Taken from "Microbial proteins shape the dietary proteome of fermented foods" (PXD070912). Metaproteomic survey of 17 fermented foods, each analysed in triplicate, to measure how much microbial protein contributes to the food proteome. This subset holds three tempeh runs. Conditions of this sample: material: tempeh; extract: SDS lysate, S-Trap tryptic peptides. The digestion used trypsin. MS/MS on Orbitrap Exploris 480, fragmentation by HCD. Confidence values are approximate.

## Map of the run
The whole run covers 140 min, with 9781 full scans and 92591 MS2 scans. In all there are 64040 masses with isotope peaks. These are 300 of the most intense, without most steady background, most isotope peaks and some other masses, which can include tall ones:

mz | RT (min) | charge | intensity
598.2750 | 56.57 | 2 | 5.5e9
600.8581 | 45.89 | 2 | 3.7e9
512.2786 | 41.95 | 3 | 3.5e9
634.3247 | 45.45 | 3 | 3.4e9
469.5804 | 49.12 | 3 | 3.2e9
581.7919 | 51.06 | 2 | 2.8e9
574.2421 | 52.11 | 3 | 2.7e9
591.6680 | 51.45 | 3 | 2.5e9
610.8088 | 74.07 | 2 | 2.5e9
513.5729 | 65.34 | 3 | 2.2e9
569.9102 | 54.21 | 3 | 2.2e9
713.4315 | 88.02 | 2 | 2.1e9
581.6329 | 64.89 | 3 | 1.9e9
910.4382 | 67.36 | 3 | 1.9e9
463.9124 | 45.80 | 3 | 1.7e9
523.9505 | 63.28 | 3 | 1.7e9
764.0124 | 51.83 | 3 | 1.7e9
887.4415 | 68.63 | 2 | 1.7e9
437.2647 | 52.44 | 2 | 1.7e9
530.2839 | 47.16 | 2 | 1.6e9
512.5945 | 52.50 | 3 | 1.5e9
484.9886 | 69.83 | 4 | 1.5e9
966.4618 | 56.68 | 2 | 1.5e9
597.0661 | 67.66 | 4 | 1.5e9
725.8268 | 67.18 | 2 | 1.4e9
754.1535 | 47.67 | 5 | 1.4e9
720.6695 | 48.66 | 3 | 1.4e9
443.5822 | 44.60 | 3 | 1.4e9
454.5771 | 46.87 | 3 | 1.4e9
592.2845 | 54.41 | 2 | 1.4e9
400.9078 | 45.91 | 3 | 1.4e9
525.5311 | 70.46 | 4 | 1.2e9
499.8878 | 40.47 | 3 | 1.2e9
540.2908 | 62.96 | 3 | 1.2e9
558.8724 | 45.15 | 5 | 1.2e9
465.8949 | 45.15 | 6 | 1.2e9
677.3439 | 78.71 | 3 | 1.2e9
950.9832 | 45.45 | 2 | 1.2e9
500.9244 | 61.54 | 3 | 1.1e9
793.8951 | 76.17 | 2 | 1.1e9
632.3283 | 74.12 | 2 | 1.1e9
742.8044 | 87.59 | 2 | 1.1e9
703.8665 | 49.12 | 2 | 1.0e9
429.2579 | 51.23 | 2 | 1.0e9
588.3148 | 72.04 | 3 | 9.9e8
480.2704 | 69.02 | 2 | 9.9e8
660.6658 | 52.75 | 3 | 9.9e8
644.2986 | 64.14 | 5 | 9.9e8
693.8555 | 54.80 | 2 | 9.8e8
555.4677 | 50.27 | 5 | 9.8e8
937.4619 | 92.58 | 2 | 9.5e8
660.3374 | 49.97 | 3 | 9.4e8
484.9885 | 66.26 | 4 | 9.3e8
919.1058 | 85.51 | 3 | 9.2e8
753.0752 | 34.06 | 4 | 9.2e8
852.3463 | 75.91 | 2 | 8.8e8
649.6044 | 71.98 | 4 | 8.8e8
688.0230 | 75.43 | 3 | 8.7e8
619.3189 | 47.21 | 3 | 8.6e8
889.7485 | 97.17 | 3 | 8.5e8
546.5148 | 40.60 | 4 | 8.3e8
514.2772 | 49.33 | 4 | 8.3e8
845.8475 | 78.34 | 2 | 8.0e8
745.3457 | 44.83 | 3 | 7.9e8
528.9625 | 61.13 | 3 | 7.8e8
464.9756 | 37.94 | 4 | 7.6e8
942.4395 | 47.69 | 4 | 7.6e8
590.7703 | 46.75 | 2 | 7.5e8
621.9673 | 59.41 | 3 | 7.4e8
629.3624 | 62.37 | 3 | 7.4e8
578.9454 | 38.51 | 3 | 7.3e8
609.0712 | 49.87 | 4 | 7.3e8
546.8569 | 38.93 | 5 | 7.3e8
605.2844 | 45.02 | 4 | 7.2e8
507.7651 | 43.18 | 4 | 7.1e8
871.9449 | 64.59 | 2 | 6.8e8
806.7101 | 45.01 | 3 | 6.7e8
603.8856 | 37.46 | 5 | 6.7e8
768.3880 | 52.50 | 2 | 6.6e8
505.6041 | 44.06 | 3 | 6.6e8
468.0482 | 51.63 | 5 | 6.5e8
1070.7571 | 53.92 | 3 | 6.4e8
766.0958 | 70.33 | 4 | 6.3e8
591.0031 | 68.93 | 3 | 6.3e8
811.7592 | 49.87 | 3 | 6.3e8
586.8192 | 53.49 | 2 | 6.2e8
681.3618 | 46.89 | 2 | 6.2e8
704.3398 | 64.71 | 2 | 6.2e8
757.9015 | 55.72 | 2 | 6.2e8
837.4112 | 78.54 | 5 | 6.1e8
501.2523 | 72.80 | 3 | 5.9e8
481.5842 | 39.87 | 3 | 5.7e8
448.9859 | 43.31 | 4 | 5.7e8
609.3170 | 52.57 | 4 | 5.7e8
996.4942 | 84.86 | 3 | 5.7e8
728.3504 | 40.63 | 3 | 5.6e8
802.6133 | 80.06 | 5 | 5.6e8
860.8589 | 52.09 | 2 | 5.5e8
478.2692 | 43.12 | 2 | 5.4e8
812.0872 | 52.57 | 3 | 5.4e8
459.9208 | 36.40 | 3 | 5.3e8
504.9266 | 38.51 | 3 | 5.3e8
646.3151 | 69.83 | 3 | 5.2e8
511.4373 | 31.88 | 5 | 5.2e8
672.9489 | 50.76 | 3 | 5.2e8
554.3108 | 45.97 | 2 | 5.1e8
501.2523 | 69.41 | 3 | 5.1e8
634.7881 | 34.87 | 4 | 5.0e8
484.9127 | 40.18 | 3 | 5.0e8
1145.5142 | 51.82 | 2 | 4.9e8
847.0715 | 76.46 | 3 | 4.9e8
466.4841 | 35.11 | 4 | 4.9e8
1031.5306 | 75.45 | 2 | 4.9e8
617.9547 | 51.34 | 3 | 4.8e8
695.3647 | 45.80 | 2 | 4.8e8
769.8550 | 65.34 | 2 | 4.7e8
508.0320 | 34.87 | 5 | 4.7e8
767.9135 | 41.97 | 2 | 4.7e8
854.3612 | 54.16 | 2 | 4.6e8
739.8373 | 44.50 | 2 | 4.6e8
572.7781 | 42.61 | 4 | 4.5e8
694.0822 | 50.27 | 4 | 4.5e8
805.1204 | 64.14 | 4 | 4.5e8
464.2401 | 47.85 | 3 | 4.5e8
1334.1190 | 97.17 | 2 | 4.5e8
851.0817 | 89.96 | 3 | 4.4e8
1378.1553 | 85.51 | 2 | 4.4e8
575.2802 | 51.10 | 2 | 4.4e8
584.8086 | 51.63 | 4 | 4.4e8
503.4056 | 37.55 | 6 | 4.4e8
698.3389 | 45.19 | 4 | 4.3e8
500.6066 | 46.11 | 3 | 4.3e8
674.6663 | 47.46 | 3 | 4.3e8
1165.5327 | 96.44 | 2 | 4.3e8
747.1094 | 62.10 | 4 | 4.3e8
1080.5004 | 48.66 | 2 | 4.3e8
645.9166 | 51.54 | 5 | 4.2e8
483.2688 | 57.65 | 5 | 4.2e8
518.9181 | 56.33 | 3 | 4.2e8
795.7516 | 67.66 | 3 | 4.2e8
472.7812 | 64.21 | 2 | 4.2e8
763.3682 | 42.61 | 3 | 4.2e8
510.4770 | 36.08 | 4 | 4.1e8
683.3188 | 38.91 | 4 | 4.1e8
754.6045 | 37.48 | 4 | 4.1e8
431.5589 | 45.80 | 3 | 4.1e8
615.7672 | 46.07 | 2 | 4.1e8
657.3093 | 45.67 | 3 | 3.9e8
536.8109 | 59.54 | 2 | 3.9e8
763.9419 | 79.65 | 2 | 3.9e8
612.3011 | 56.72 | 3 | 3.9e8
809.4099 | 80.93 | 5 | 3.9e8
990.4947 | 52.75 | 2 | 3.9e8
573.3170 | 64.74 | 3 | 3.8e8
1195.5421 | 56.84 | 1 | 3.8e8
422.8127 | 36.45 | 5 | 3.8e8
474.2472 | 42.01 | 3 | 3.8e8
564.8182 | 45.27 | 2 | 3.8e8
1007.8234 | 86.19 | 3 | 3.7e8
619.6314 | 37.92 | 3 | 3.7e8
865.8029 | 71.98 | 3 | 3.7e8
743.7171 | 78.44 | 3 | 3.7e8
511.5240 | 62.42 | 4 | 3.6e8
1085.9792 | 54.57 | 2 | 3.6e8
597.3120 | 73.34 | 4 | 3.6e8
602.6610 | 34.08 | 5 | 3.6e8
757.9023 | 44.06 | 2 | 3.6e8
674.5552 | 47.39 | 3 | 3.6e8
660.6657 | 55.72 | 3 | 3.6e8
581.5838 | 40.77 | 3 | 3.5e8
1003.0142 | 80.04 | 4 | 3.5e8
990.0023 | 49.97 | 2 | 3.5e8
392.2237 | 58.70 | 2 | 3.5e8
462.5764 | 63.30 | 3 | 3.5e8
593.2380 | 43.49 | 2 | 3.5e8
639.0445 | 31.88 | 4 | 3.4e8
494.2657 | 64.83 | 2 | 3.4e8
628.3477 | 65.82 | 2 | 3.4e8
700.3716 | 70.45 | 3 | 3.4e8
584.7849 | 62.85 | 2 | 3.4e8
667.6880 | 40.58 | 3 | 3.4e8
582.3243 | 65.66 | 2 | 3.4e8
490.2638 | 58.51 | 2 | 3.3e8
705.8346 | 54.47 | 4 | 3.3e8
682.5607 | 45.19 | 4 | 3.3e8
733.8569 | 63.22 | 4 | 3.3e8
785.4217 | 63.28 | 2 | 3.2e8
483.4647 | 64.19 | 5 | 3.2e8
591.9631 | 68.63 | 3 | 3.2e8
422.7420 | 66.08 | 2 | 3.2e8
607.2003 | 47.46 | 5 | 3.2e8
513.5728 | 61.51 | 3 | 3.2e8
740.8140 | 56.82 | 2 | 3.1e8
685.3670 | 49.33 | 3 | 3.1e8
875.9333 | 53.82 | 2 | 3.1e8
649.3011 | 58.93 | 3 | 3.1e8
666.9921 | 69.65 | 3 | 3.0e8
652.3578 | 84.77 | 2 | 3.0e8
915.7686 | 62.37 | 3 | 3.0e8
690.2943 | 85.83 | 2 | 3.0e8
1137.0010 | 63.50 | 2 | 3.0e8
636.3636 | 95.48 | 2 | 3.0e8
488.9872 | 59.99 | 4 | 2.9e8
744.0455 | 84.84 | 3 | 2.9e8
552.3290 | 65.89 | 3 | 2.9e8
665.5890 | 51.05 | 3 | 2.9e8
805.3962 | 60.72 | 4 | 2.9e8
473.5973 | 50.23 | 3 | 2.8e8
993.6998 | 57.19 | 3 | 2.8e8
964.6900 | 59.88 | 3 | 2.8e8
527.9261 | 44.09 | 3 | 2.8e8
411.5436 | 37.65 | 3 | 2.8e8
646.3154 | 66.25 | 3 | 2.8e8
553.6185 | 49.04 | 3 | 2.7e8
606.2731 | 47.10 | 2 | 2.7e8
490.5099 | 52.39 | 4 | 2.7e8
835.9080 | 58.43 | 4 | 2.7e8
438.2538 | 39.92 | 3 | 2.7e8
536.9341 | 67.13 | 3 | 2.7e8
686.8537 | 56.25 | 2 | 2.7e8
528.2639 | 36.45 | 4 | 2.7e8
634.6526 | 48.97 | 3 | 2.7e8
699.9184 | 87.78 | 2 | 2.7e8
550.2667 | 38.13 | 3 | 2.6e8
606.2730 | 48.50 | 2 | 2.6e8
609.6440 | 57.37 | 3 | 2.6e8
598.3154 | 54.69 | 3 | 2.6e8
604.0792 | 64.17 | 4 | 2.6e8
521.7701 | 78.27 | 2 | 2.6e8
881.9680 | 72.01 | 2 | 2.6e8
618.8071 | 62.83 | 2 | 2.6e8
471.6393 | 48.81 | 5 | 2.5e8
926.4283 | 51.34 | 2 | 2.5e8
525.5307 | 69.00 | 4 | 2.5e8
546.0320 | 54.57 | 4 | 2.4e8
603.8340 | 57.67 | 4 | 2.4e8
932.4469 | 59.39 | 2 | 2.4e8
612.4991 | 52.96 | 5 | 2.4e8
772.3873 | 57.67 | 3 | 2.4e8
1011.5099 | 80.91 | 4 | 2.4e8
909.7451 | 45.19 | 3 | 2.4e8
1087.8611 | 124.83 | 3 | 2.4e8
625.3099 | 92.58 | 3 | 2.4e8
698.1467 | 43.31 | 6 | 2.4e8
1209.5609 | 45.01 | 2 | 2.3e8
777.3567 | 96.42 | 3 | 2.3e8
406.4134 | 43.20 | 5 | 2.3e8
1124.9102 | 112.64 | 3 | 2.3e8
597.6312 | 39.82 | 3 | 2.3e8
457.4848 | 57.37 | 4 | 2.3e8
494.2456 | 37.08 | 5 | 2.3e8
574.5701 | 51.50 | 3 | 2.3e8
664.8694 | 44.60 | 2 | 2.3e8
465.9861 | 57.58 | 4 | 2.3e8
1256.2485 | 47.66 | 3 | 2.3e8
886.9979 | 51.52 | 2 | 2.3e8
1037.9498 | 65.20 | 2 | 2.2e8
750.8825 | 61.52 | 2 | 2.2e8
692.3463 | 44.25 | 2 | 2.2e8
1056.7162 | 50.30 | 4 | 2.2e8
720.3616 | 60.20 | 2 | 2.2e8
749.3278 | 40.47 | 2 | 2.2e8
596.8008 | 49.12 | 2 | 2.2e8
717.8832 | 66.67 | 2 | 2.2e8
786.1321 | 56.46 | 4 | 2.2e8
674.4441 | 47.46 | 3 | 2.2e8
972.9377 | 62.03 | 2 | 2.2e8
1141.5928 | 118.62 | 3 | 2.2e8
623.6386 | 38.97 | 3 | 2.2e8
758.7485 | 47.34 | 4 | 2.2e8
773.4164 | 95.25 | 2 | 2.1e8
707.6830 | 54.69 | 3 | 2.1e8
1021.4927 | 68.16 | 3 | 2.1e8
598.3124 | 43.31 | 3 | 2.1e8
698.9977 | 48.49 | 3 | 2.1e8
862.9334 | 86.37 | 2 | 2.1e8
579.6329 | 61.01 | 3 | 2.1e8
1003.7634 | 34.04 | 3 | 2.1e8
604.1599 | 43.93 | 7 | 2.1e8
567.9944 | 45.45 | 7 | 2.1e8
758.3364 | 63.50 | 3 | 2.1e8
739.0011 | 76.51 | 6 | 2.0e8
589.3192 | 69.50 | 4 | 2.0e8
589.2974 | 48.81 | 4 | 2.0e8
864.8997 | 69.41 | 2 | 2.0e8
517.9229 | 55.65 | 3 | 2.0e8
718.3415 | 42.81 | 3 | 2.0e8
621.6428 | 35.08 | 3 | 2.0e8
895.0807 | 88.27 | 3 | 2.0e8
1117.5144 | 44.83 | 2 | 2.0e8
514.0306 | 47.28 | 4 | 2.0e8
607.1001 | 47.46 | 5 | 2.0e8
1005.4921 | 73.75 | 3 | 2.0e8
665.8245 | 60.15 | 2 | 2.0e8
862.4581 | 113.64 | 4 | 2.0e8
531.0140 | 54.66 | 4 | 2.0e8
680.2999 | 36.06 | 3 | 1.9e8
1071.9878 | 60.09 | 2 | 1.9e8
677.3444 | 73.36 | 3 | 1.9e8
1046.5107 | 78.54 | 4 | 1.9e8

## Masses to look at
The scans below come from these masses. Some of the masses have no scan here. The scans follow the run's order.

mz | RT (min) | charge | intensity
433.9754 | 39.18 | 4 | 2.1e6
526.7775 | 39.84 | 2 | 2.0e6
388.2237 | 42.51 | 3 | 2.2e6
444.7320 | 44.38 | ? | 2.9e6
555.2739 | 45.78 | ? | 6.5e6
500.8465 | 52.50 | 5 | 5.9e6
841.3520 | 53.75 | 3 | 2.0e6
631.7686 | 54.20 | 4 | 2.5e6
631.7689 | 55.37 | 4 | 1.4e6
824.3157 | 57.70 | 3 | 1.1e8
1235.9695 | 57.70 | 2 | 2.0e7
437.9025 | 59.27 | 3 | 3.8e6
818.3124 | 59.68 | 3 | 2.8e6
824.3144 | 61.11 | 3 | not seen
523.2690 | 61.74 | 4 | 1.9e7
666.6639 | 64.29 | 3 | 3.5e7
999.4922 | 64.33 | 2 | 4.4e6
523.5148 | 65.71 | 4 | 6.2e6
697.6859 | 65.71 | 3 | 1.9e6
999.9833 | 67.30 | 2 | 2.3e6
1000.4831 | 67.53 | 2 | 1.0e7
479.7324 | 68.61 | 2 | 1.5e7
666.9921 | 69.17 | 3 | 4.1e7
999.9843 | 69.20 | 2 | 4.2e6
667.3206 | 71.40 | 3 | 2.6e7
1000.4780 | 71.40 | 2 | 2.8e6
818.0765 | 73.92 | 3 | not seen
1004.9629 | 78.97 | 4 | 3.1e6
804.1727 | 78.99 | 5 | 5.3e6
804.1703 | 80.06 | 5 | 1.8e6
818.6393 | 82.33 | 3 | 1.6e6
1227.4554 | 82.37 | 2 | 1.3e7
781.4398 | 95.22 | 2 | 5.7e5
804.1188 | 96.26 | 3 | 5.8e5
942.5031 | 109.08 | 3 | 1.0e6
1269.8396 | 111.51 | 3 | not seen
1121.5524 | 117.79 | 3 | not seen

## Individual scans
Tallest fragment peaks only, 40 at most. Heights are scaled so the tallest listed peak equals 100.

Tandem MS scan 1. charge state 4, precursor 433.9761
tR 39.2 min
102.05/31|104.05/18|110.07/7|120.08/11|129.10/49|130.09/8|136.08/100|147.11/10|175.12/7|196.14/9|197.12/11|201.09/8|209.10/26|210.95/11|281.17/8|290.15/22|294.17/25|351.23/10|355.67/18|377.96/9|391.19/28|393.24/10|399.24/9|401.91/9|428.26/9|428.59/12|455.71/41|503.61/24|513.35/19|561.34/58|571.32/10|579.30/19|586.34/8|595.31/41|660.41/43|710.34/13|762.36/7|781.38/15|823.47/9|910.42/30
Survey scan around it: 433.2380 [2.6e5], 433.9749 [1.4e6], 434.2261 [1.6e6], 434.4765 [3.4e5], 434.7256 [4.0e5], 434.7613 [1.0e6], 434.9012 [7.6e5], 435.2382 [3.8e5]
Candidate peptides:
1. RHVADMAEYVGQKTK [0.99]
Labelled peaks:
147.11: y1
561.34: y5
281.17: y5++
823.47: y7
294.17: b2
393.24: b3
197.12: b3++
579.30: b5
290.15: b5++
710.34: b6
355.67: b6++
781.38: b7
391.19: b7++
910.42: b8
455.71: b8++
129.10: y1-H2O
130.09: y1-NH3
201.09: internal-AE
102.05: imm. E
104.05: imm. M
110.07: imm. H
136.08: imm. Y

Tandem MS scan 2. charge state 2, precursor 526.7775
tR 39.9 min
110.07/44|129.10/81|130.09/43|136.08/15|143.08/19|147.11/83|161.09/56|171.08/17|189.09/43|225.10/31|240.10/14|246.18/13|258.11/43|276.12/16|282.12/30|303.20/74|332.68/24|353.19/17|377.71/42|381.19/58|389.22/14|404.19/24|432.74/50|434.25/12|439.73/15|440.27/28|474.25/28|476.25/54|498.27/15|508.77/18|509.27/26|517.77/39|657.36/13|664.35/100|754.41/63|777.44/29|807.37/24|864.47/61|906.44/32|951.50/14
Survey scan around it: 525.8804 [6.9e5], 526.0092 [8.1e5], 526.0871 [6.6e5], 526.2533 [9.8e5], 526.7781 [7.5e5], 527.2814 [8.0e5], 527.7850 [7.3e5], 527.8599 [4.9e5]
Candidate peptides:
1. TSSLHSHGVK [0.99]
Labelled peaks:
147.11: y1
246.18: y2
303.20: y3
440.27: y4
664.35: y6
332.68: y6++
777.44: y7
389.22: y7++
864.47: y8
432.74: y8++
951.50: y9
476.25: y9++
189.09: b2
276.12: b3
807.37: b8
404.19: b8++
906.44: b9
129.10: y1-H2O
130.09: y1-NH3
171.08: b2-H2O
258.11: b3-H2O
161.09: a2
517.77: p-H2O++
225.10: internal-HS
282.12: internal-SHG
381.19: internal-SHGV
110.07: imm. H

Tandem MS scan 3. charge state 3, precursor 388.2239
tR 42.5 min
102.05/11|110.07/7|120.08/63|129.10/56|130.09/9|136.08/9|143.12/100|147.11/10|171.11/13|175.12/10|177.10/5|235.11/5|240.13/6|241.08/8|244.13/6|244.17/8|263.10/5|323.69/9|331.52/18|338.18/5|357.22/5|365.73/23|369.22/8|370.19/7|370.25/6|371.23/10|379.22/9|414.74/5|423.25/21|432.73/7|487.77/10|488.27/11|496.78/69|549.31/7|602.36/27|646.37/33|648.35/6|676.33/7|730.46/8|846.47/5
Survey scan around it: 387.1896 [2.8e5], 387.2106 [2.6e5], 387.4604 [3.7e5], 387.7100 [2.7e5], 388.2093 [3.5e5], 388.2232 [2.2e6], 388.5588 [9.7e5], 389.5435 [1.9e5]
Candidate peptides:
1. GLFDKN(+0.98)RIAK [0.98]
Labelled peaks:
147.11: y1
244.17: y4++
602.36: y5
730.46: y6
365.73: y6++
423.25: y7++
496.78: y8++
331.52: y8+++
369.22: y9+++
171.11: b2
676.33: b6
129.10: y1-H2O
130.09: y1-NH3
357.22: y6-NH3++
487.77: y8-H2O++
488.27: y8-NH3++
143.12: a2
235.11: internal-FD-CO
263.10: internal-FD
120.08: imm. F

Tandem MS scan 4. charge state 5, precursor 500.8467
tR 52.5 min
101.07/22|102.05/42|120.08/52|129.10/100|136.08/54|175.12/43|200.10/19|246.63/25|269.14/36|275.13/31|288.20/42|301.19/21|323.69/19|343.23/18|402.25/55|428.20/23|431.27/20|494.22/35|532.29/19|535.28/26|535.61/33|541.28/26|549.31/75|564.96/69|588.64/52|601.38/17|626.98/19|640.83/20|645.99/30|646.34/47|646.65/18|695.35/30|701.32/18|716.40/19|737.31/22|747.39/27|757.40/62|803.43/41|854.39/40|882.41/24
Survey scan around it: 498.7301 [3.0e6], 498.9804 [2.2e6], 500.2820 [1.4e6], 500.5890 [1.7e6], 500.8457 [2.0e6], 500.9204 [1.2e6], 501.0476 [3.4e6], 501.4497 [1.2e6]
Candidate peptides:
1. SKDYAGDAAQNVKDYASDAVQKR [0.99]
Labelled peaks:
175.12: y1
431.27: y3
301.19: y5++
716.40: y6
803.43: y7
640.83: y11++
747.39: y13++
541.28: y14+++
564.96: y15+++
588.64: y16+++
626.98: y17+++
645.99: y18+++
494.22: b4
737.31: b7
101.07: imm. Q
136.08: imm. Y

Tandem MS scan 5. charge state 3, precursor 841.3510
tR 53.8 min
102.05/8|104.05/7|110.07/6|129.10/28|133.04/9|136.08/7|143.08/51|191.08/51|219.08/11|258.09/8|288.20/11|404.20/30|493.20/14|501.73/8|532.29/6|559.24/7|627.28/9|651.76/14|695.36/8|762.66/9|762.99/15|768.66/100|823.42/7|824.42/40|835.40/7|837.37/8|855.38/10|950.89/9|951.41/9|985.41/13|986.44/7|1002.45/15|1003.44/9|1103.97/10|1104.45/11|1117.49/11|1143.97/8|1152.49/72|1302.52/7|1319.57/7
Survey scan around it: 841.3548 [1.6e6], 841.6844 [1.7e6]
Candidate peptides:
1. S(-18.01)MP(+15.99)GQC(+57.02)RC(+57.02)LDTTDFC(+57.02)YKPC(+57.02)K [0.15]
2. SM(+15.99)PGQC(+57.02)RC(+57.02)LD(-18.01)TTDFC(+57.02)YKPC(+57.02)K [0.10]
3. S(-18.01)M(+15.99)PGQC(+57.02)RC(+57.02)LDTTDFC(+57.02)YKPC(+57.02)K [0.10]
These differ only in where the modification sits.
Labelled peaks under the best match:
404.20: y3
532.29: y4
695.36: y5
855.38: y6
1002.45: y7
501.73: y7++
1117.49: y8
559.24: y8++
1319.57: y10
129.10: y1-H2O
985.41: y7-NH3
1003.44: y15-H2O++
1152.49: y18-H2O++
104.05: imm. M
133.04: imm. C(cam)
136.08: imm. Y

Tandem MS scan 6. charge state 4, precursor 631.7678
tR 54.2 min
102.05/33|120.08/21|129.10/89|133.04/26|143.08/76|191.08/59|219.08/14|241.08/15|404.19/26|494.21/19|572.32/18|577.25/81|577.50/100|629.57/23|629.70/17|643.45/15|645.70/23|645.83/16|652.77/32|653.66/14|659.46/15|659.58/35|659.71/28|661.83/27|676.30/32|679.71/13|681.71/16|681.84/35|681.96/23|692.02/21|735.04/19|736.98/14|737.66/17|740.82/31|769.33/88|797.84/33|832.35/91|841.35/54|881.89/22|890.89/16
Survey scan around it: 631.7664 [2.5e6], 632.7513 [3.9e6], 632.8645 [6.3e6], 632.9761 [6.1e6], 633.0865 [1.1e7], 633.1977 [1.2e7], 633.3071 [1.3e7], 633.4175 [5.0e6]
Candidate peptides:
1. SMPGQC(+57.02)RC(+57.02)LDTTDFC(+57.02)YKPC(+57.02)K [0.60]
Labelled peaks:
404.19: y3
736.98: y17+++
769.33: y18+++
577.25: y18++++
219.08: b2
129.10: y1-H2O
191.08: a2
120.08: imm. F
133.04: imm. C(cam)
577.50: y18++++ M+1

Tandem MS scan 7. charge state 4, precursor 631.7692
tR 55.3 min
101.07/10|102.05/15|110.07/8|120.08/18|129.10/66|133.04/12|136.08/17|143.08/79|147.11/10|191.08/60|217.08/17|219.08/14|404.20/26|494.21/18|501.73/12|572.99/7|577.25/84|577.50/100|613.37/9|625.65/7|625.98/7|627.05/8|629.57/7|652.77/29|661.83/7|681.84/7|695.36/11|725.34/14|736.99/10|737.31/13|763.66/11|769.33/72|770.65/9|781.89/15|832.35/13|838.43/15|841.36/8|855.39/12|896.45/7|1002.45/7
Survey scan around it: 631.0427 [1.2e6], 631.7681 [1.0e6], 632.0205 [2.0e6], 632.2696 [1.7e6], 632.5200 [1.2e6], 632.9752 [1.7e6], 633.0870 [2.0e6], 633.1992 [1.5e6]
Candidate peptides:
1. SMPGQC(+57.02)RC(+57.02)LDTTDFC(+57.02)YKPC(+57.02)K [0.90]
Labelled peaks:
147.11: y1
404.20: y3
695.36: y5
855.39: y6
1002.45: y7
501.73: y7++
736.99: y17+++
769.33: y18+++
577.25: y18++++
219.08: b2
129.10: y1-H2O
191.08: a2
101.07: imm. Q
120.08: imm. F
133.04: imm. C(cam)
136.08: imm. Y
577.50: y18++++ M+1

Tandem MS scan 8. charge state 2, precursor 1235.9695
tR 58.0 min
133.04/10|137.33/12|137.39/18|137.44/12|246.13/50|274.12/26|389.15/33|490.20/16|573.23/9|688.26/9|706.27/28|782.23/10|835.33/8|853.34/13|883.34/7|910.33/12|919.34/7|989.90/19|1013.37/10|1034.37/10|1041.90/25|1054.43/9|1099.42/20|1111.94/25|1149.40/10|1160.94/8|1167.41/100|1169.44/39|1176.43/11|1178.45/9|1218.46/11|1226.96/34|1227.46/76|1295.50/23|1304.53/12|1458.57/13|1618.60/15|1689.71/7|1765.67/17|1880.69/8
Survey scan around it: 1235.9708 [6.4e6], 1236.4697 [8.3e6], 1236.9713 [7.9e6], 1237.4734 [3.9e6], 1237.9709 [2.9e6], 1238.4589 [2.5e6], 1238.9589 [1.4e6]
Candidate peptides:
1. C(+57.02)LDTTDFC(+57.02)YKPC(+57.02)KSSDEDDD [0.99]
Labelled peaks:
782.23: y7
910.33: y8
1167.41: y10
1295.50: y11
1458.57: y12
1618.60: y13
1765.67: y14
883.34: y14++
1880.69: y15
1041.90: y17++
1099.42: y18++
274.12: b2
389.15: b3
490.20: b4
706.27: b6
853.34: b7
1013.37: b8
1176.43: b9
1304.53: b10
1689.71: b13
989.90: b16++
1054.43: b17++
1111.94: b18++
1149.40: y10-H2O
573.23: b5-H2O
688.26: b6-H2O
835.33: b7-H2O
1160.94: b19-NH3++
133.04: a1
246.13: a2
1226.96: p-H2O++
1227.46: p-NH3++

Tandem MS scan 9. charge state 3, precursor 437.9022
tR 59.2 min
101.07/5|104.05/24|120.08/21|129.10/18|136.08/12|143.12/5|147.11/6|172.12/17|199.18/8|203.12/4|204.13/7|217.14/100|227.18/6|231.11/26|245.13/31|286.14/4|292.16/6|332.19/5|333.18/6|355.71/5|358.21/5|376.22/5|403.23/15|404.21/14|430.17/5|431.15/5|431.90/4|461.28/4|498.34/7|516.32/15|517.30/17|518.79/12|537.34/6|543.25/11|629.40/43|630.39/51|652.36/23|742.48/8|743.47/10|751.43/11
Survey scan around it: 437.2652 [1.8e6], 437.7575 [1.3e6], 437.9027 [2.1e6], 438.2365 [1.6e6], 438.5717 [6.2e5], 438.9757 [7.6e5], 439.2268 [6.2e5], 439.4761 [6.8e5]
Candidate peptides:
1. QFN(+0.98)GLVDVYKK [0.98]
Labelled peaks:
147.11: y1
537.34: y4
652.36: y5
751.43: y6
376.22: y6++
461.28: y8++
518.79: y9++
129.10: y1-H2O
430.17: b4-H2O
431.15: b4-NH3
543.25: b5-H2O
101.07: a1
431.90: p-H2O+++
286.14: internal-N(+0.98)GL
120.08: imm. F
136.08: imm. Y

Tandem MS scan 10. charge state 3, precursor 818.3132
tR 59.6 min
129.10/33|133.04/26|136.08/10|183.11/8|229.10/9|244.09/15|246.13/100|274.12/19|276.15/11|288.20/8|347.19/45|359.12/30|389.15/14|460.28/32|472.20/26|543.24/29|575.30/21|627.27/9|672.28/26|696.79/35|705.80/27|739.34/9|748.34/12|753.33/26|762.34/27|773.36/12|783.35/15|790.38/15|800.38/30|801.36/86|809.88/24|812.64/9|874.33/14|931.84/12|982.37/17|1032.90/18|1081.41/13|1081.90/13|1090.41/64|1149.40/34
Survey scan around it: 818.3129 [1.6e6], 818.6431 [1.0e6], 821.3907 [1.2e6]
Candidate peptides: no reliable match

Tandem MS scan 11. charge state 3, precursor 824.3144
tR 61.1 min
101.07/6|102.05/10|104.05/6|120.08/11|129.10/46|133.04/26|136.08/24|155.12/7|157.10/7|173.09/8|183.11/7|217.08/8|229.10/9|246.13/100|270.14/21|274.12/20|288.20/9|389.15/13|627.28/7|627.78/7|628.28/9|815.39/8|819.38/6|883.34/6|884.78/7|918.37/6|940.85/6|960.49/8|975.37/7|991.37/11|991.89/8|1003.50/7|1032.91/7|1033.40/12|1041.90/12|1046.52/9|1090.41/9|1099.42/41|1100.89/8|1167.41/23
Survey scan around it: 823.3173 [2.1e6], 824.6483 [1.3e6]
The same neutral mass as scan 8, at another charge, but 3 min later. The peaks in common include that scan's b2, b3, y10, y14++, y17++ and y18++.
Candidate peptides:
1. C(+57.02)LDTTDFC(+57.02)YKPC(+57.02)KSSDEDDD [0.90]
Labelled peaks:
1167.41: y10
883.34: y14++
940.85: y15++
991.37: y16++
1041.90: y17++
1099.42: y18++
274.12: b2
389.15: b3
1032.91: y17-H2O++
1090.41: y18-H2O++
133.04: a1
246.13: a2
217.08: internal-DT
102.05: imm. E
120.08: imm. F
136.08: imm. Y
1033.40: y17-H2O++ M+1

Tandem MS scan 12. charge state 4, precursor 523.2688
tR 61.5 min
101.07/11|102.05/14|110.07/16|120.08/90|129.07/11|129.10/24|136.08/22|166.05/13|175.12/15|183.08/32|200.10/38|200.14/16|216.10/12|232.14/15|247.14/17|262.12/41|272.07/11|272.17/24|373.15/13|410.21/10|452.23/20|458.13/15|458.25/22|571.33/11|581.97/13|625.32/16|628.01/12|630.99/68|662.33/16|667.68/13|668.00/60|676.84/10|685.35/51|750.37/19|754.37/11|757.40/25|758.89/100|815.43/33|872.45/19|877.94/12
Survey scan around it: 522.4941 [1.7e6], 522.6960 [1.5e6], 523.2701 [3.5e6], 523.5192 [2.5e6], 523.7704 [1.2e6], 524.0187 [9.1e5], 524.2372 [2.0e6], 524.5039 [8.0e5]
Candidate peptides:
1. AQFNIFSKRPTFSNGYGR [0.90]
Labelled peaks:
175.12: y1
232.14: y2
452.23: y4
685.35: y12++
758.89: y13++
815.43: y14++
872.45: y15++
581.97: y15+++
630.99: y16+++
200.10: b2
676.84: y12-NH3++
750.37: y13-NH3++
183.08: b2-NH3
262.12: internal-FN
101.07: imm. Q
120.08: imm. F
136.08: imm. Y

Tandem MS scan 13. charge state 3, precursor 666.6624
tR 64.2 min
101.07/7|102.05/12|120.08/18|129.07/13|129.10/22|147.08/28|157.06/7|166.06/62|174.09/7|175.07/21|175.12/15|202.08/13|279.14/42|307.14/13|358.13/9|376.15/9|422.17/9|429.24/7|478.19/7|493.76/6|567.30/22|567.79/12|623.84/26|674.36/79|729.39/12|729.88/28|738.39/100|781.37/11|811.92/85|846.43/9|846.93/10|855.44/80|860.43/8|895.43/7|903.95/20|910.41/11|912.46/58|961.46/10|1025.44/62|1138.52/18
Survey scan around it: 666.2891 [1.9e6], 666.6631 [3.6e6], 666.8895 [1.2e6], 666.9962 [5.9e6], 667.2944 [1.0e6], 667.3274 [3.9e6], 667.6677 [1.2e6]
Candidate peptides:
1. SSNSFQTLFENQNGRIR [0.99]
Labelled peaks:
175.12: y1
429.24: y7++
493.76: y8++
623.84: y10++
674.36: y11++
738.39: y12++
811.92: y13++
855.44: y14++
912.46: y15++
175.07: b2
376.15: b4
729.39: y12-H2O++
729.88: y12-NH3++
846.43: y14-H2O++
846.93: y14-NH3++
903.95: y15-NH3++
157.06: b2-H2O
358.13: b4-H2O
147.08: a2
174.09: internal-SN-CO
202.08: internal-SN
101.07: imm. Q
102.05: imm. E
120.08: imm. F

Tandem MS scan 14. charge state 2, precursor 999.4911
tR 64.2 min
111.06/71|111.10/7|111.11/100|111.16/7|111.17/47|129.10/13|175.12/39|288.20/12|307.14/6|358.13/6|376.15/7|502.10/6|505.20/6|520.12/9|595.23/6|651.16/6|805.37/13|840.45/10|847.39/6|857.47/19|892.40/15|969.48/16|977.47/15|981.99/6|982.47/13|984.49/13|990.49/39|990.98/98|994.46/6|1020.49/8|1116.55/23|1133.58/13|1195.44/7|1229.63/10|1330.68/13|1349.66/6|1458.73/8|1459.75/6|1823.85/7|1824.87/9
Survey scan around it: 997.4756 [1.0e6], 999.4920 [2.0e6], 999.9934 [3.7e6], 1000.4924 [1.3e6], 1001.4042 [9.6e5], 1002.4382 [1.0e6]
Candidate peptides:
1. SSNSFQTLFENQNGRIR [0.90]
Labelled peaks:
175.12: y1
288.20: y2
857.47: y7
1133.58: y9
376.15: b4
1823.85: b16
840.45: y7-NH3
969.48: y8-NH3
1116.55: y9-NH3
1229.63: y10-NH3
1330.68: y11-NH3
1458.73: y12-NH3
358.13: b4-H2O
505.20: b5-H2O
847.39: b8-H2O
994.46: b9-H2O
990.49: p-H2O++
990.98: p-NH3++

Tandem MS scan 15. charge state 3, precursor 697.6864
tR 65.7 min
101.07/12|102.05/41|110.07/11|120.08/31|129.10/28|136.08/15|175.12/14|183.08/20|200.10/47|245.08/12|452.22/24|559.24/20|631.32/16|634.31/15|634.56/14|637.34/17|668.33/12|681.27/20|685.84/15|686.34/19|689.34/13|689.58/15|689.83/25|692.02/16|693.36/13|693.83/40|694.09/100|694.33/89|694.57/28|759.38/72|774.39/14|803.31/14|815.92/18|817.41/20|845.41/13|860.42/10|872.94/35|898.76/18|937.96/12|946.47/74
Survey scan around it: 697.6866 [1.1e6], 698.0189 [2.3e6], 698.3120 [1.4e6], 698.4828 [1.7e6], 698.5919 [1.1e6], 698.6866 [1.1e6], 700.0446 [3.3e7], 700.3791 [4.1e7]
Compared with scan 12, this peptide measures about 0.99 Da heavier. Shared peaks include that scan's b2, y1 and y4. Shifted by that mass, divided by the ion's charge: scan 12's y12++ to 685.84, y14++ to 815.92, y15++ to 872.94, y16+++ to 631.32.
Candidate peptides:
1. AQFNIFSKRPTFSN(+0.98)GYGR [0.85]
Labelled peaks:
175.12: y1
452.22: y4
685.84: y12++
815.92: y14++
872.94: y15++
946.47: y16++
631.32: y16+++
200.10: b2
937.96: y16-NH3++
183.08: b2-NH3
637.34: b11-NH3++
101.07: imm. Q
120.08: imm. F
136.08: imm. Y
686.34: y12++ M+1

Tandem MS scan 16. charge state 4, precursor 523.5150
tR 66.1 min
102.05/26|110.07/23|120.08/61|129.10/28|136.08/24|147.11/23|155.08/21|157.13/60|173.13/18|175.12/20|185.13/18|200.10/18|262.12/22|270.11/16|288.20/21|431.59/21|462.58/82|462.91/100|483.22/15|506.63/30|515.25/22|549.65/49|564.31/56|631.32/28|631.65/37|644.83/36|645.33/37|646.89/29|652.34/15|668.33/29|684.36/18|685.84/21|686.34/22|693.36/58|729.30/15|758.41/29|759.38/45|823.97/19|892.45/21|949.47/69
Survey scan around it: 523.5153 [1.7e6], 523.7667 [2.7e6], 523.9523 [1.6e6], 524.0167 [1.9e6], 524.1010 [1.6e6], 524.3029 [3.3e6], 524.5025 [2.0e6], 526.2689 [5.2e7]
Candidate peptides:
1. AQFNIFSKRPTFSN(+0.98)GYGR [0.25]
Labelled peaks:
175.12: y1
685.84: y12++
759.38: y13++
631.32: y16+++
200.10: b2
120.08: imm. F
136.08: imm. Y
631.65: y16+++ M+1
686.34: y12++ M+1

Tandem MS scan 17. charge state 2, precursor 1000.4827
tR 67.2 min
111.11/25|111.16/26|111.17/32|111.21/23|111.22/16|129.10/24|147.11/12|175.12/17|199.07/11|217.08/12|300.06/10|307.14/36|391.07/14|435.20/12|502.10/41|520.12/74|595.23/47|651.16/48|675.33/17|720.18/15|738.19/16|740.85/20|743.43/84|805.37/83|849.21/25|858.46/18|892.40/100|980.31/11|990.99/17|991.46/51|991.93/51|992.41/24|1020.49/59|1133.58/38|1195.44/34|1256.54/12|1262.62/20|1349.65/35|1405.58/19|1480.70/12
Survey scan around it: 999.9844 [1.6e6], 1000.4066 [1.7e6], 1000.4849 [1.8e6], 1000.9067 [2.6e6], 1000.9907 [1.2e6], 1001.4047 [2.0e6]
Candidate peptides: no reliable match

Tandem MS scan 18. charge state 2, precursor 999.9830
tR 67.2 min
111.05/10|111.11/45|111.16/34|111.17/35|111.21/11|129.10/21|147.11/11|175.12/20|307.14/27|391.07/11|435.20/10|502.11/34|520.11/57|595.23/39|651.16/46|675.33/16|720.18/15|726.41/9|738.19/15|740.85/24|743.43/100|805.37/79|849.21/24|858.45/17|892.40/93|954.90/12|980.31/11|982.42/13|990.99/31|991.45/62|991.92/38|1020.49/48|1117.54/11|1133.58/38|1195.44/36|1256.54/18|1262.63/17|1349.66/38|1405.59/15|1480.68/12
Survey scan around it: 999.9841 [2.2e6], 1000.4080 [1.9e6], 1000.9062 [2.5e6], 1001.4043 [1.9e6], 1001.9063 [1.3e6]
Candidate peptides:
1. SSNSFQTLFEN(+0.98)QNGRIR [0.60]
Labelled peaks:
175.12: y1
743.43: y6
858.45: y7
1256.54: b11
726.41: y6-NH3
1117.54: y9-NH3
990.99: p-H2O++
991.45: p-NH3++

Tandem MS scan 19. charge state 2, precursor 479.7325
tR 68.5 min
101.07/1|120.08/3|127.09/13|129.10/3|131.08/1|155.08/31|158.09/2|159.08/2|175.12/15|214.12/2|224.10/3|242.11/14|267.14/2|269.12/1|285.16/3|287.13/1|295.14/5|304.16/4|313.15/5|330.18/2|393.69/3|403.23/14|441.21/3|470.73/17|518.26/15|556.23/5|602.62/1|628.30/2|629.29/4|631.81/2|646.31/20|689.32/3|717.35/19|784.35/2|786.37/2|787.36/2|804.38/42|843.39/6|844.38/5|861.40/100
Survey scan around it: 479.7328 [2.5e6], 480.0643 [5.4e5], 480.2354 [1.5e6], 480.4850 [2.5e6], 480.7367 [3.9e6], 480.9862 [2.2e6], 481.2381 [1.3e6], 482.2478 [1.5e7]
Candidate peptides:
1. PGSAQDVER [0.99]
Labelled peaks:
175.12: y1
304.16: y2
403.23: y3
518.26: y4
646.31: y5
717.35: y6
804.38: y7
861.40: y8
155.08: b2
242.11: b3
313.15: b4
441.21: b5
556.23: b6
784.35: b8
158.09: y1-NH3
287.13: y2-NH3
628.30: y5-H2O
629.29: y5-NH3
786.37: y7-H2O
787.36: y7-NH3
393.69: y7-H2O++
843.39: y8-H2O
844.38: y8-NH3
224.10: b3-H2O
295.14: b4-H2O
127.09: a2
214.12: a3
285.16: a4
470.73: p-H2O++
131.08: internal-SA-CO
159.08: internal-SA
101.07: imm. Q

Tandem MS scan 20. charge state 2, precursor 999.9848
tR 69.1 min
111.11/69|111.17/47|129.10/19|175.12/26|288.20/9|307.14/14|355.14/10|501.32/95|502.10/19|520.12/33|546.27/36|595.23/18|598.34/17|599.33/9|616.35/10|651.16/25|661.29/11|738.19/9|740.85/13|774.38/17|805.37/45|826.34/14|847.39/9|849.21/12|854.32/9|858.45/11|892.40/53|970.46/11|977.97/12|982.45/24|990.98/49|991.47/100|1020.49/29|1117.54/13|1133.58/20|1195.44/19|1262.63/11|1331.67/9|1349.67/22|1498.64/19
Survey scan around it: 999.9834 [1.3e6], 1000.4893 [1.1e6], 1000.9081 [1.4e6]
Compared with scan 14, the neutral mass is about 0.99 Da heavier. The peaks in common include that scan's y1 and y2. Moved by the same mass: scan 14's y7 to 858.45.
Candidate peptides:
1. SSNSFQTLFENQN(+0.98)GRIR [0.90]
Labelled peaks:
175.12: y1
288.20: y2
501.32: y4
616.35: y5
858.45: y7
1498.64: b13
970.46: y8-NH3
1117.54: y9-NH3
1331.67: y11-NH3
847.39: b8-H2O
990.98: p-H2O++
991.47: p-NH3++

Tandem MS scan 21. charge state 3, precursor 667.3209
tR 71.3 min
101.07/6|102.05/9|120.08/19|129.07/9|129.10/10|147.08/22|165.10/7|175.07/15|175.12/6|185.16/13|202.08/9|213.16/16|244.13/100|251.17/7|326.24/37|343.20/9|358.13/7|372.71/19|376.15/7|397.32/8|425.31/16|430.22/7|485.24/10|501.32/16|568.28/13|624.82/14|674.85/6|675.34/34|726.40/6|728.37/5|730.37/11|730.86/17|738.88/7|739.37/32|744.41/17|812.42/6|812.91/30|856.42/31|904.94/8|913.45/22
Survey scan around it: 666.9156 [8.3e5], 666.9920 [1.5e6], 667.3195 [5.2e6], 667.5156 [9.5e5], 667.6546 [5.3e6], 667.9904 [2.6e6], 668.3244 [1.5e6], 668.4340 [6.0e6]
Against scan 13, the neutral mass is about 1.98 Da heavier. Recurring here: that scan's b2, b4 and y1. Moved by the same mass, divided by the ion's charge: scan 13's y7++ to 430.22, y10++ to 624.82, y11++ to 675.34, y12++ to 739.37, y13++ to 812.91.
Candidate peptides:
1. SSNSFQTLFEN(+0.98)QN(+0.98)GRIR [0.98]
Labelled peaks:
175.12: y1
501.32: y4
251.17: y4++
744.41: y6
372.71: y6++
430.22: y7++
568.28: y9++
624.82: y10++
675.34: y11++
739.37: y12++
812.91: y13++
856.42: y14++
913.45: y15++
175.07: b2
376.15: b4
730.37: y12-H2O++
730.86: y12-NH3++
904.94: y15-NH3++
358.13: b4-H2O
147.08: a2
202.08: internal-SN
343.20: internal-QTL
101.07: imm. Q
102.05: imm. E
120.08: imm. F

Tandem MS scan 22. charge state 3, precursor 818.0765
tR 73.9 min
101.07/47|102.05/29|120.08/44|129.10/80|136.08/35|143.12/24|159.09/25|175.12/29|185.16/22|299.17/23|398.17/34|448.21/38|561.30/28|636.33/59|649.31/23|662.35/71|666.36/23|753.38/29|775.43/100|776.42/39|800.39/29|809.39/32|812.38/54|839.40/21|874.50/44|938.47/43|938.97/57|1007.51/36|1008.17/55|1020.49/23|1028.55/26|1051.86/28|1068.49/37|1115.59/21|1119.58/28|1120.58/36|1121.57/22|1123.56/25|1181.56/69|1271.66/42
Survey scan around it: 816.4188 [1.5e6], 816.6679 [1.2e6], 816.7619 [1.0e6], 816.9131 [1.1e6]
Candidate peptides:
1. SSSAVEKSYELPDGQVITIGSER [0.90]
Labelled peaks:
175.12: y1
448.21: y4
561.30: y5
662.35: y6
775.43: y7
874.50: y8
1271.66: y12
636.33: y12++
1068.49: b10
1181.56: b11
839.40: b16++
398.17: internal-PDGQ
101.07: imm. Q
102.05: imm. E
136.08: imm. Y

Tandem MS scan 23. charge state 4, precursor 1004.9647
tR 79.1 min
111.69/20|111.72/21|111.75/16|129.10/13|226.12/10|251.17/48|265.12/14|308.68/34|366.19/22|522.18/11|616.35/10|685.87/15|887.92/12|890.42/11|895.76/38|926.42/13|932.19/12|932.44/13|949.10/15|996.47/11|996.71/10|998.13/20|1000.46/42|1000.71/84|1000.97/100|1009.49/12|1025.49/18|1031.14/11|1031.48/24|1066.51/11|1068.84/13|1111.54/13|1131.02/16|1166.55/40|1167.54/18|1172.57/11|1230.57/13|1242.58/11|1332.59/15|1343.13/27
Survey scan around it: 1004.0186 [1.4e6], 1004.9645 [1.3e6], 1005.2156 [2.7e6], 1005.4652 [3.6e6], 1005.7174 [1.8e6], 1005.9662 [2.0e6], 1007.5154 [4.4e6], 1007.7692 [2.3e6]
Candidate peptides:
1. EYNDYKLVFC(+57.02)PQQAEDNKC(+57.02)EDIGIQIDDDGIRR [0.99]
Labelled peaks:
251.17: y4++
616.35: y5
308.68: y5++
366.19: y6++
685.87: y12++
887.92: y15++
1066.51: y18++
1131.02: y19++
1166.55: y20++
1230.57: y21++
1343.13: y23++
895.76: y23+++
949.10: y24+++
998.13: y25+++
1031.14: y26+++
1068.84: y27+++
1111.54: y28+++
522.18: b4
926.42: b7
1025.49: b8
1172.57: b9
1332.59: b10
265.12: a2
1000.46: p-H2O++++
1000.71: p-NH3++++
226.12: internal-PQ
1000.97: p-NH3++++ M+1
1031.48: y26+++ M+1

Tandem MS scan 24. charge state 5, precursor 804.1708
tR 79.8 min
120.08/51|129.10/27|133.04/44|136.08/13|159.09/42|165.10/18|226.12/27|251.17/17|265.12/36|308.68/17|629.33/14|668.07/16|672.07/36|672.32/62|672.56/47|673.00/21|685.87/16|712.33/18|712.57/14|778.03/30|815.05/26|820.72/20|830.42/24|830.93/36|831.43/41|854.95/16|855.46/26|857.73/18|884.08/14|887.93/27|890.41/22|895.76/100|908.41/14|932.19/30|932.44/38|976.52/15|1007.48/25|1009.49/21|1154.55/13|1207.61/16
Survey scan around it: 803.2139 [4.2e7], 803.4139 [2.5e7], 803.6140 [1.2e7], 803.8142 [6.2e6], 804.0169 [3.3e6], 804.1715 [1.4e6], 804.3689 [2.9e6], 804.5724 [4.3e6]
The same neutral mass as scan 23, at another charge. The peaks in common include that scan's y4++, y5++, y12++, y15++ and y23+++.
Candidate peptides:
1. EYNDYKLVFC(+57.02)PQQAEDNKC(+57.02)EDIGIQIDDDGIRR [0.90]
Labelled peaks:
251.17: y4++
308.68: y5++
629.33: y11++
685.87: y12++
887.93: y15++
673.00: y17+++
778.03: y20+++
820.72: y21+++
895.76: y23+++
908.41: b7-H2O
1007.48: b8-H2O
1154.55: b9-H2O
265.12: a2
120.08: imm. F
133.04: imm. C(cam)
136.08: imm. Y

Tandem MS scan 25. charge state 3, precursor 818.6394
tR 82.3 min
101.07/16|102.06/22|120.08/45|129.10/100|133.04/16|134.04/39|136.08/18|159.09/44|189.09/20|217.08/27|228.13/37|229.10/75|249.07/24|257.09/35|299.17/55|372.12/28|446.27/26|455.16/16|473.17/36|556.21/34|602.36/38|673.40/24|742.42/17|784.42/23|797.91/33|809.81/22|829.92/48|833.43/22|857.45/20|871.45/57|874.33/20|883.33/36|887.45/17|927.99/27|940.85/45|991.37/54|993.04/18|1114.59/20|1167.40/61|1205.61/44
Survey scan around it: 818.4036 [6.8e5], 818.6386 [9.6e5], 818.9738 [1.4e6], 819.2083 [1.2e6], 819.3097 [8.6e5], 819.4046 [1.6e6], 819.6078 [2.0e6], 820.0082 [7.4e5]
Candidate peptides:
1. C(+39.99)LDTTDFC(+57.02)YKPC(+57.02)KSSDEDDD [0.40]
Labelled peaks:
134.04: y1
249.07: y2
1167.40: y10
883.33: y14++
940.85: y15++
991.37: y16++
257.09: b2
372.12: b3
473.17: b4
874.33: y14-H2O++
455.16: b4-H2O
556.21: b5-H2O
229.10: a2
189.09: internal-DT-CO
217.08: internal-DT
102.06: imm. E
120.08: imm. F
133.04: imm. C(cam)
136.08: imm. Y

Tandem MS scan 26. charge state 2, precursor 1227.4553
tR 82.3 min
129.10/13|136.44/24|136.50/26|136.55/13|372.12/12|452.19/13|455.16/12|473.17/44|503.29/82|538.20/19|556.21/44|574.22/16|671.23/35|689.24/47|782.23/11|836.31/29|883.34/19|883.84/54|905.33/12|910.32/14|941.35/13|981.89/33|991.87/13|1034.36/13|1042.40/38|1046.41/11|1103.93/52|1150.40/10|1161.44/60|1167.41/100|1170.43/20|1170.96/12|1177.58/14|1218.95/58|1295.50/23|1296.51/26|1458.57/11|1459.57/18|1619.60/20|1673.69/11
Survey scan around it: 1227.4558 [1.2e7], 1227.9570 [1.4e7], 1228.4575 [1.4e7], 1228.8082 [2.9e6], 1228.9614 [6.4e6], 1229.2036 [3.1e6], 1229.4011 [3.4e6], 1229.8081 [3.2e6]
Relative to scan 11, this peptide measures about 17.03 Da lighter. The peaks in common include scan 11's y10 and y14++. Shifted by that mass: that scan's b3 to 372.12.
Candidate peptides:
1. C(+39.99)LDTTDFC(+57.02)YKPC(+57.02)KSSDEDDD [0.70]
Labelled peaks:
782.23: y7
910.32: y8
1167.41: y10
1295.50: y11
1458.57: y12
883.34: y14++
372.12: b3
473.17: b4
574.22: b5
689.24: b6
836.31: b7
455.16: b4-H2O
556.21: b5-H2O
671.23: b6-H2O
1218.95: p-NH3++
452.19: internal-C(+57.02)YK
1296.51: y11 M+1
1459.57: y12 M+1

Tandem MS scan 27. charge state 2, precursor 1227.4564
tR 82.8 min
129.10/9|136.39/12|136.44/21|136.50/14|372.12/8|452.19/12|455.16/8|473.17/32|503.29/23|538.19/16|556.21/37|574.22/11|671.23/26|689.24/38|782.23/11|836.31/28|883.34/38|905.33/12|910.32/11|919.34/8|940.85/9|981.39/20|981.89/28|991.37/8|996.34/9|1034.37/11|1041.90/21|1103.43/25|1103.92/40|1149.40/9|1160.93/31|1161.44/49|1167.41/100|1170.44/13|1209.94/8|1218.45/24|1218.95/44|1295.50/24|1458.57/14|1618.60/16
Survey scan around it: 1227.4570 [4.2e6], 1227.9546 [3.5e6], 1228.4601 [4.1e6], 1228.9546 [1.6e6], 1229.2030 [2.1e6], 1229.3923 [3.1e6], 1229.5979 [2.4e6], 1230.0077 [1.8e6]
Relative to scan 11, this peptide measures about 17.02 Da lighter. Recurring here: scan 11's y10, y14++, y15++, y16++ and y17++. Moved by the same mass: that scan's b3 to 372.12.
Candidate peptides:
1. C(+39.99)LDTTDFC(+57.02)YKPC(+57.02)KSSDEDDD [0.70]
Labelled peaks:
782.23: y7
910.32: y8
1167.41: y10
1295.50: y11
1458.57: y12
1618.60: y13
883.34: y14++
940.85: y15++
991.37: y16++
1041.90: y17++
372.12: b3
473.17: b4
574.22: b5
689.24: b6
836.31: b7
996.34: b8
981.39: b16++
1103.43: b18++
1160.93: b19++
1149.40: y10-H2O
455.16: b4-H2O
556.21: b5-H2O
671.23: b6-H2O
1218.45: p-H2O++
1218.95: p-NH3++
452.19: internal-C(+57.02)YK
981.89: b16++ M+1
1161.44: b19++ M+1

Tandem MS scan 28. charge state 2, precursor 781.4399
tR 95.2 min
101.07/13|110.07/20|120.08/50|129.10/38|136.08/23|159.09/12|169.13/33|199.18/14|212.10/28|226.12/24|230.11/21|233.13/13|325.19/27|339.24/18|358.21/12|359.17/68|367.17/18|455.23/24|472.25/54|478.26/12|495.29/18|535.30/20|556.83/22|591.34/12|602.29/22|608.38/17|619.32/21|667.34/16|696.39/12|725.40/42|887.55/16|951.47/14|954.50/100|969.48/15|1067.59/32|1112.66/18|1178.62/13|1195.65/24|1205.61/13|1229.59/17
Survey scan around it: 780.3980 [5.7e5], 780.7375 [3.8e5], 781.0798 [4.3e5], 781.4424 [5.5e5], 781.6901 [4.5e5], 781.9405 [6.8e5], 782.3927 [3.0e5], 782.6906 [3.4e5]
Candidate peptides:
1. LGPVQLPYTLLHPN [0.90]
Labelled peaks:
230.11: y2
367.17: y3
954.50: y8
1067.59: y9
1195.65: y10
696.39: y12++
495.29: b5
608.38: b6
212.10: y2-H2O
1178.62: y10-NH3
478.26: b5-NH3
325.19: internal-PVQ
725.40: internal-PYTLLH
101.07: imm. Q
110.07: imm. H
136.08: imm. Y

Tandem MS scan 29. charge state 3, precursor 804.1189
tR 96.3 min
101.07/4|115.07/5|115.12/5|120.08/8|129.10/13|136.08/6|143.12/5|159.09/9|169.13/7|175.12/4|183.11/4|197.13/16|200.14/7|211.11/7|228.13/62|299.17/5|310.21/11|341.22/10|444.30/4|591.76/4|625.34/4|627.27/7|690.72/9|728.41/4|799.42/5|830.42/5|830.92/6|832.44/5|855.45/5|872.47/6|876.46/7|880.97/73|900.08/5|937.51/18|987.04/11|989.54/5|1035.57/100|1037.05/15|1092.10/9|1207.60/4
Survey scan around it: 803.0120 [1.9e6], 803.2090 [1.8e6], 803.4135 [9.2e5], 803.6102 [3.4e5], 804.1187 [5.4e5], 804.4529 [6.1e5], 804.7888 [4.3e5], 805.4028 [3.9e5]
Candidate peptides:
1. LNLPVLPTTTIGSFPQTADLRR [0.90]
Labelled peaks:
175.12: y1
444.30: y3
832.44: y15++
880.97: y16++
937.51: y17++
987.04: y18++
1035.57: y19++
690.72: y19+++
1092.10: y20++
728.41: y20+++
228.13: b2
341.22: b3
211.11: b2-NH3
200.14: a2
169.13: internal-PV-CO
197.13: internal-PV
310.21: internal-LPV
101.07: imm. Q
120.08: imm. F

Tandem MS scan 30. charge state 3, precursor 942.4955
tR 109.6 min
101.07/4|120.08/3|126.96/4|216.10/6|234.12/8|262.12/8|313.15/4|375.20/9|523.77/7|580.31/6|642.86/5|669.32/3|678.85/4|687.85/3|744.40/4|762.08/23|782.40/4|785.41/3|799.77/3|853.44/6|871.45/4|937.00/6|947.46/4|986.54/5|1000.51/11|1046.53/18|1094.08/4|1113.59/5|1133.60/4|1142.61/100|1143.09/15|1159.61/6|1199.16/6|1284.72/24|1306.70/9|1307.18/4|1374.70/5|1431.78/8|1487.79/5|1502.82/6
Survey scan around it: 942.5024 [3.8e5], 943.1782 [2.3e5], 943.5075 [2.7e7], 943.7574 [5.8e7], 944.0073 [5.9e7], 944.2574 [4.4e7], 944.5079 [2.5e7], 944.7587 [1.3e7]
Candidate peptides: unknown

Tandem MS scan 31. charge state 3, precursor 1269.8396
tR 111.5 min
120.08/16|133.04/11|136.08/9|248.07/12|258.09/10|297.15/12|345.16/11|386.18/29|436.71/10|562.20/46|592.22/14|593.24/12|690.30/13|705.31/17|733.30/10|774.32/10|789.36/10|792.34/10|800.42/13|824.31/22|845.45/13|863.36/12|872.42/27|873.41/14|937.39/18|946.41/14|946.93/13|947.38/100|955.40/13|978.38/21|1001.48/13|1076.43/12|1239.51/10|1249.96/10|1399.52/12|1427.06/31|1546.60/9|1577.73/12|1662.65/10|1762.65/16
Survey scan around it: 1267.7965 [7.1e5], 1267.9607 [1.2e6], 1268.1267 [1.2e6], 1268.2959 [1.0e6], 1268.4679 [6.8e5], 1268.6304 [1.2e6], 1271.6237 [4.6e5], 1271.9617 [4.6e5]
Candidate peptides:
1. SC(+57.02)IC(+57.02)ALSYPAQC(+57.02)FC(+57.02)VDITDFC(+57.02)YEPC(+57.02)KPSEDD [0.90]
Labelled peaks:
562.20: y5
690.30: y6
947.38: y8
1076.43: y9
1239.51: y10
1399.52: y11
1546.60: y12
1762.65: y14
1427.06: y23++
248.07: b2
592.22: b5
705.31: b6
792.34: b7
955.40: b8
774.32: b7-H2O
937.39: b8-H2O
258.09: internal-PC(+57.02)
297.15: internal-PAQ
345.16: internal-IC(+57.02)A
386.18: internal-PC(+57.02)K
120.08: imm. F
133.04: imm. C(cam)
136.08: imm. Y

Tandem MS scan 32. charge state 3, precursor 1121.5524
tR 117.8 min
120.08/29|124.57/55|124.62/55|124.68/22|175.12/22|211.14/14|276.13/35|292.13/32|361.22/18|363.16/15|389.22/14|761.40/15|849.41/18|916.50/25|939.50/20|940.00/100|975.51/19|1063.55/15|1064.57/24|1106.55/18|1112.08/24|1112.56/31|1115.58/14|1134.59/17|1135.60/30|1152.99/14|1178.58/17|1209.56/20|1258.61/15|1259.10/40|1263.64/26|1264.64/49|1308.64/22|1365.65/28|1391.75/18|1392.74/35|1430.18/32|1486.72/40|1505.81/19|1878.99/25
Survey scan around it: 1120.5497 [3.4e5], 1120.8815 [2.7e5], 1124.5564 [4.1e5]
Candidate peptides: no peptide assigned

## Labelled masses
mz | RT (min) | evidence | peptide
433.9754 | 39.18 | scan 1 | RHVADMAEYVGQKTK
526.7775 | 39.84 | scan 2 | TSSLHSHGVK
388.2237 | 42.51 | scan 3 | GLFDKN(+0.98)RIAK
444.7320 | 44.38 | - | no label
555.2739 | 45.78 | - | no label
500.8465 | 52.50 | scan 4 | SKDYAGDAAQNVKDYASDAVQKR
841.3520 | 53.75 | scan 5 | S(-18.01)MP(+15.99)GQC(+57.02)RC(+57.02)LDTTDFC(+57.02)YKPC(+57.02)K (only a guess)
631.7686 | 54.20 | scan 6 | SMPGQC(+57.02)RC(+57.02)LDTTDFC(+57.02)YKPC(+57.02)K (uncertain)
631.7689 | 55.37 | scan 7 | SMPGQC(+57.02)RC(+57.02)LDTTDFC(+57.02)YKPC(+57.02)K
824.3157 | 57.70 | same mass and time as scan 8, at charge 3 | C(+57.02)LDTTDFC(+57.02)YKPC(+57.02)KSSDEDDD
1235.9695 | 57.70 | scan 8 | C(+57.02)LDTTDFC(+57.02)YKPC(+57.02)KSSDEDDD
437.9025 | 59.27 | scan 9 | QFN(+0.98)GLVDVYKK
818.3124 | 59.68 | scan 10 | no label
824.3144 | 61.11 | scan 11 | C(+57.02)LDTTDFC(+57.02)YKPC(+57.02)KSSDEDDD
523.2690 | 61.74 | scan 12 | AQFNIFSKRPTFSNGYGR
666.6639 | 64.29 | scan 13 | SSNSFQTLFENQNGRIR
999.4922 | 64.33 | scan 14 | SSNSFQTLFENQNGRIR
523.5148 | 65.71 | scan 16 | AQFNIFSKRPTFSN(+0.98)GYGR (only a guess)
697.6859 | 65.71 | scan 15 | AQFNIFSKRPTFSN(+0.98)GYGR
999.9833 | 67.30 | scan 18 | SSNSFQTLFEN(+0.98)QNGRIR (uncertain)
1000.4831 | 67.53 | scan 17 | no label
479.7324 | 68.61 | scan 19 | PGSAQDVER
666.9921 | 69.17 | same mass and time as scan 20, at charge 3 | SSNSFQTLFENQN(+0.98)GRIR
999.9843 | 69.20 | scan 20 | SSNSFQTLFENQN(+0.98)GRIR
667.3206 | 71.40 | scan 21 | SSNSFQTLFEN(+0.98)QN(+0.98)GRIR
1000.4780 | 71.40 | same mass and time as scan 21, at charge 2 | SSNSFQTLFEN(+0.98)QN(+0.98)GRIR
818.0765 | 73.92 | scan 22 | SSSAVEKSYELPDGQVITIGSER
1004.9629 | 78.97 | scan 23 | EYNDYKLVFC(+57.02)PQQAEDNKC(+57.02)EDIGIQIDDDGIRR
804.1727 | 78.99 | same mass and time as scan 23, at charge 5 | EYNDYKLVFC(+57.02)PQQAEDNKC(+57.02)EDIGIQIDDDGIRR
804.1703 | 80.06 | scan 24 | EYNDYKLVFC(+57.02)PQQAEDNKC(+57.02)EDIGIQIDDDGIRR
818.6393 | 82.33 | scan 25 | C(+39.99)LDTTDFC(+57.02)YKPC(+57.02)KSSDEDDD (only a guess)
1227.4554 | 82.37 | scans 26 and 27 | C(+39.99)LDTTDFC(+57.02)YKPC(+57.02)KSSDEDDD (uncertain)
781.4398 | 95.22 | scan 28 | LGPVQLPYTLLHPN
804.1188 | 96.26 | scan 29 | LNLPVLPTTTIGSFPQTADLRR
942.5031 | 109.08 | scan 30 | no label
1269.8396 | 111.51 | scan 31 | SC(+57.02)IC(+57.02)ALSYPAQC(+57.02)FC(+57.02)VDITDFC(+57.02)YEPC(+57.02)KPSEDD
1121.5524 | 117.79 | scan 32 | no label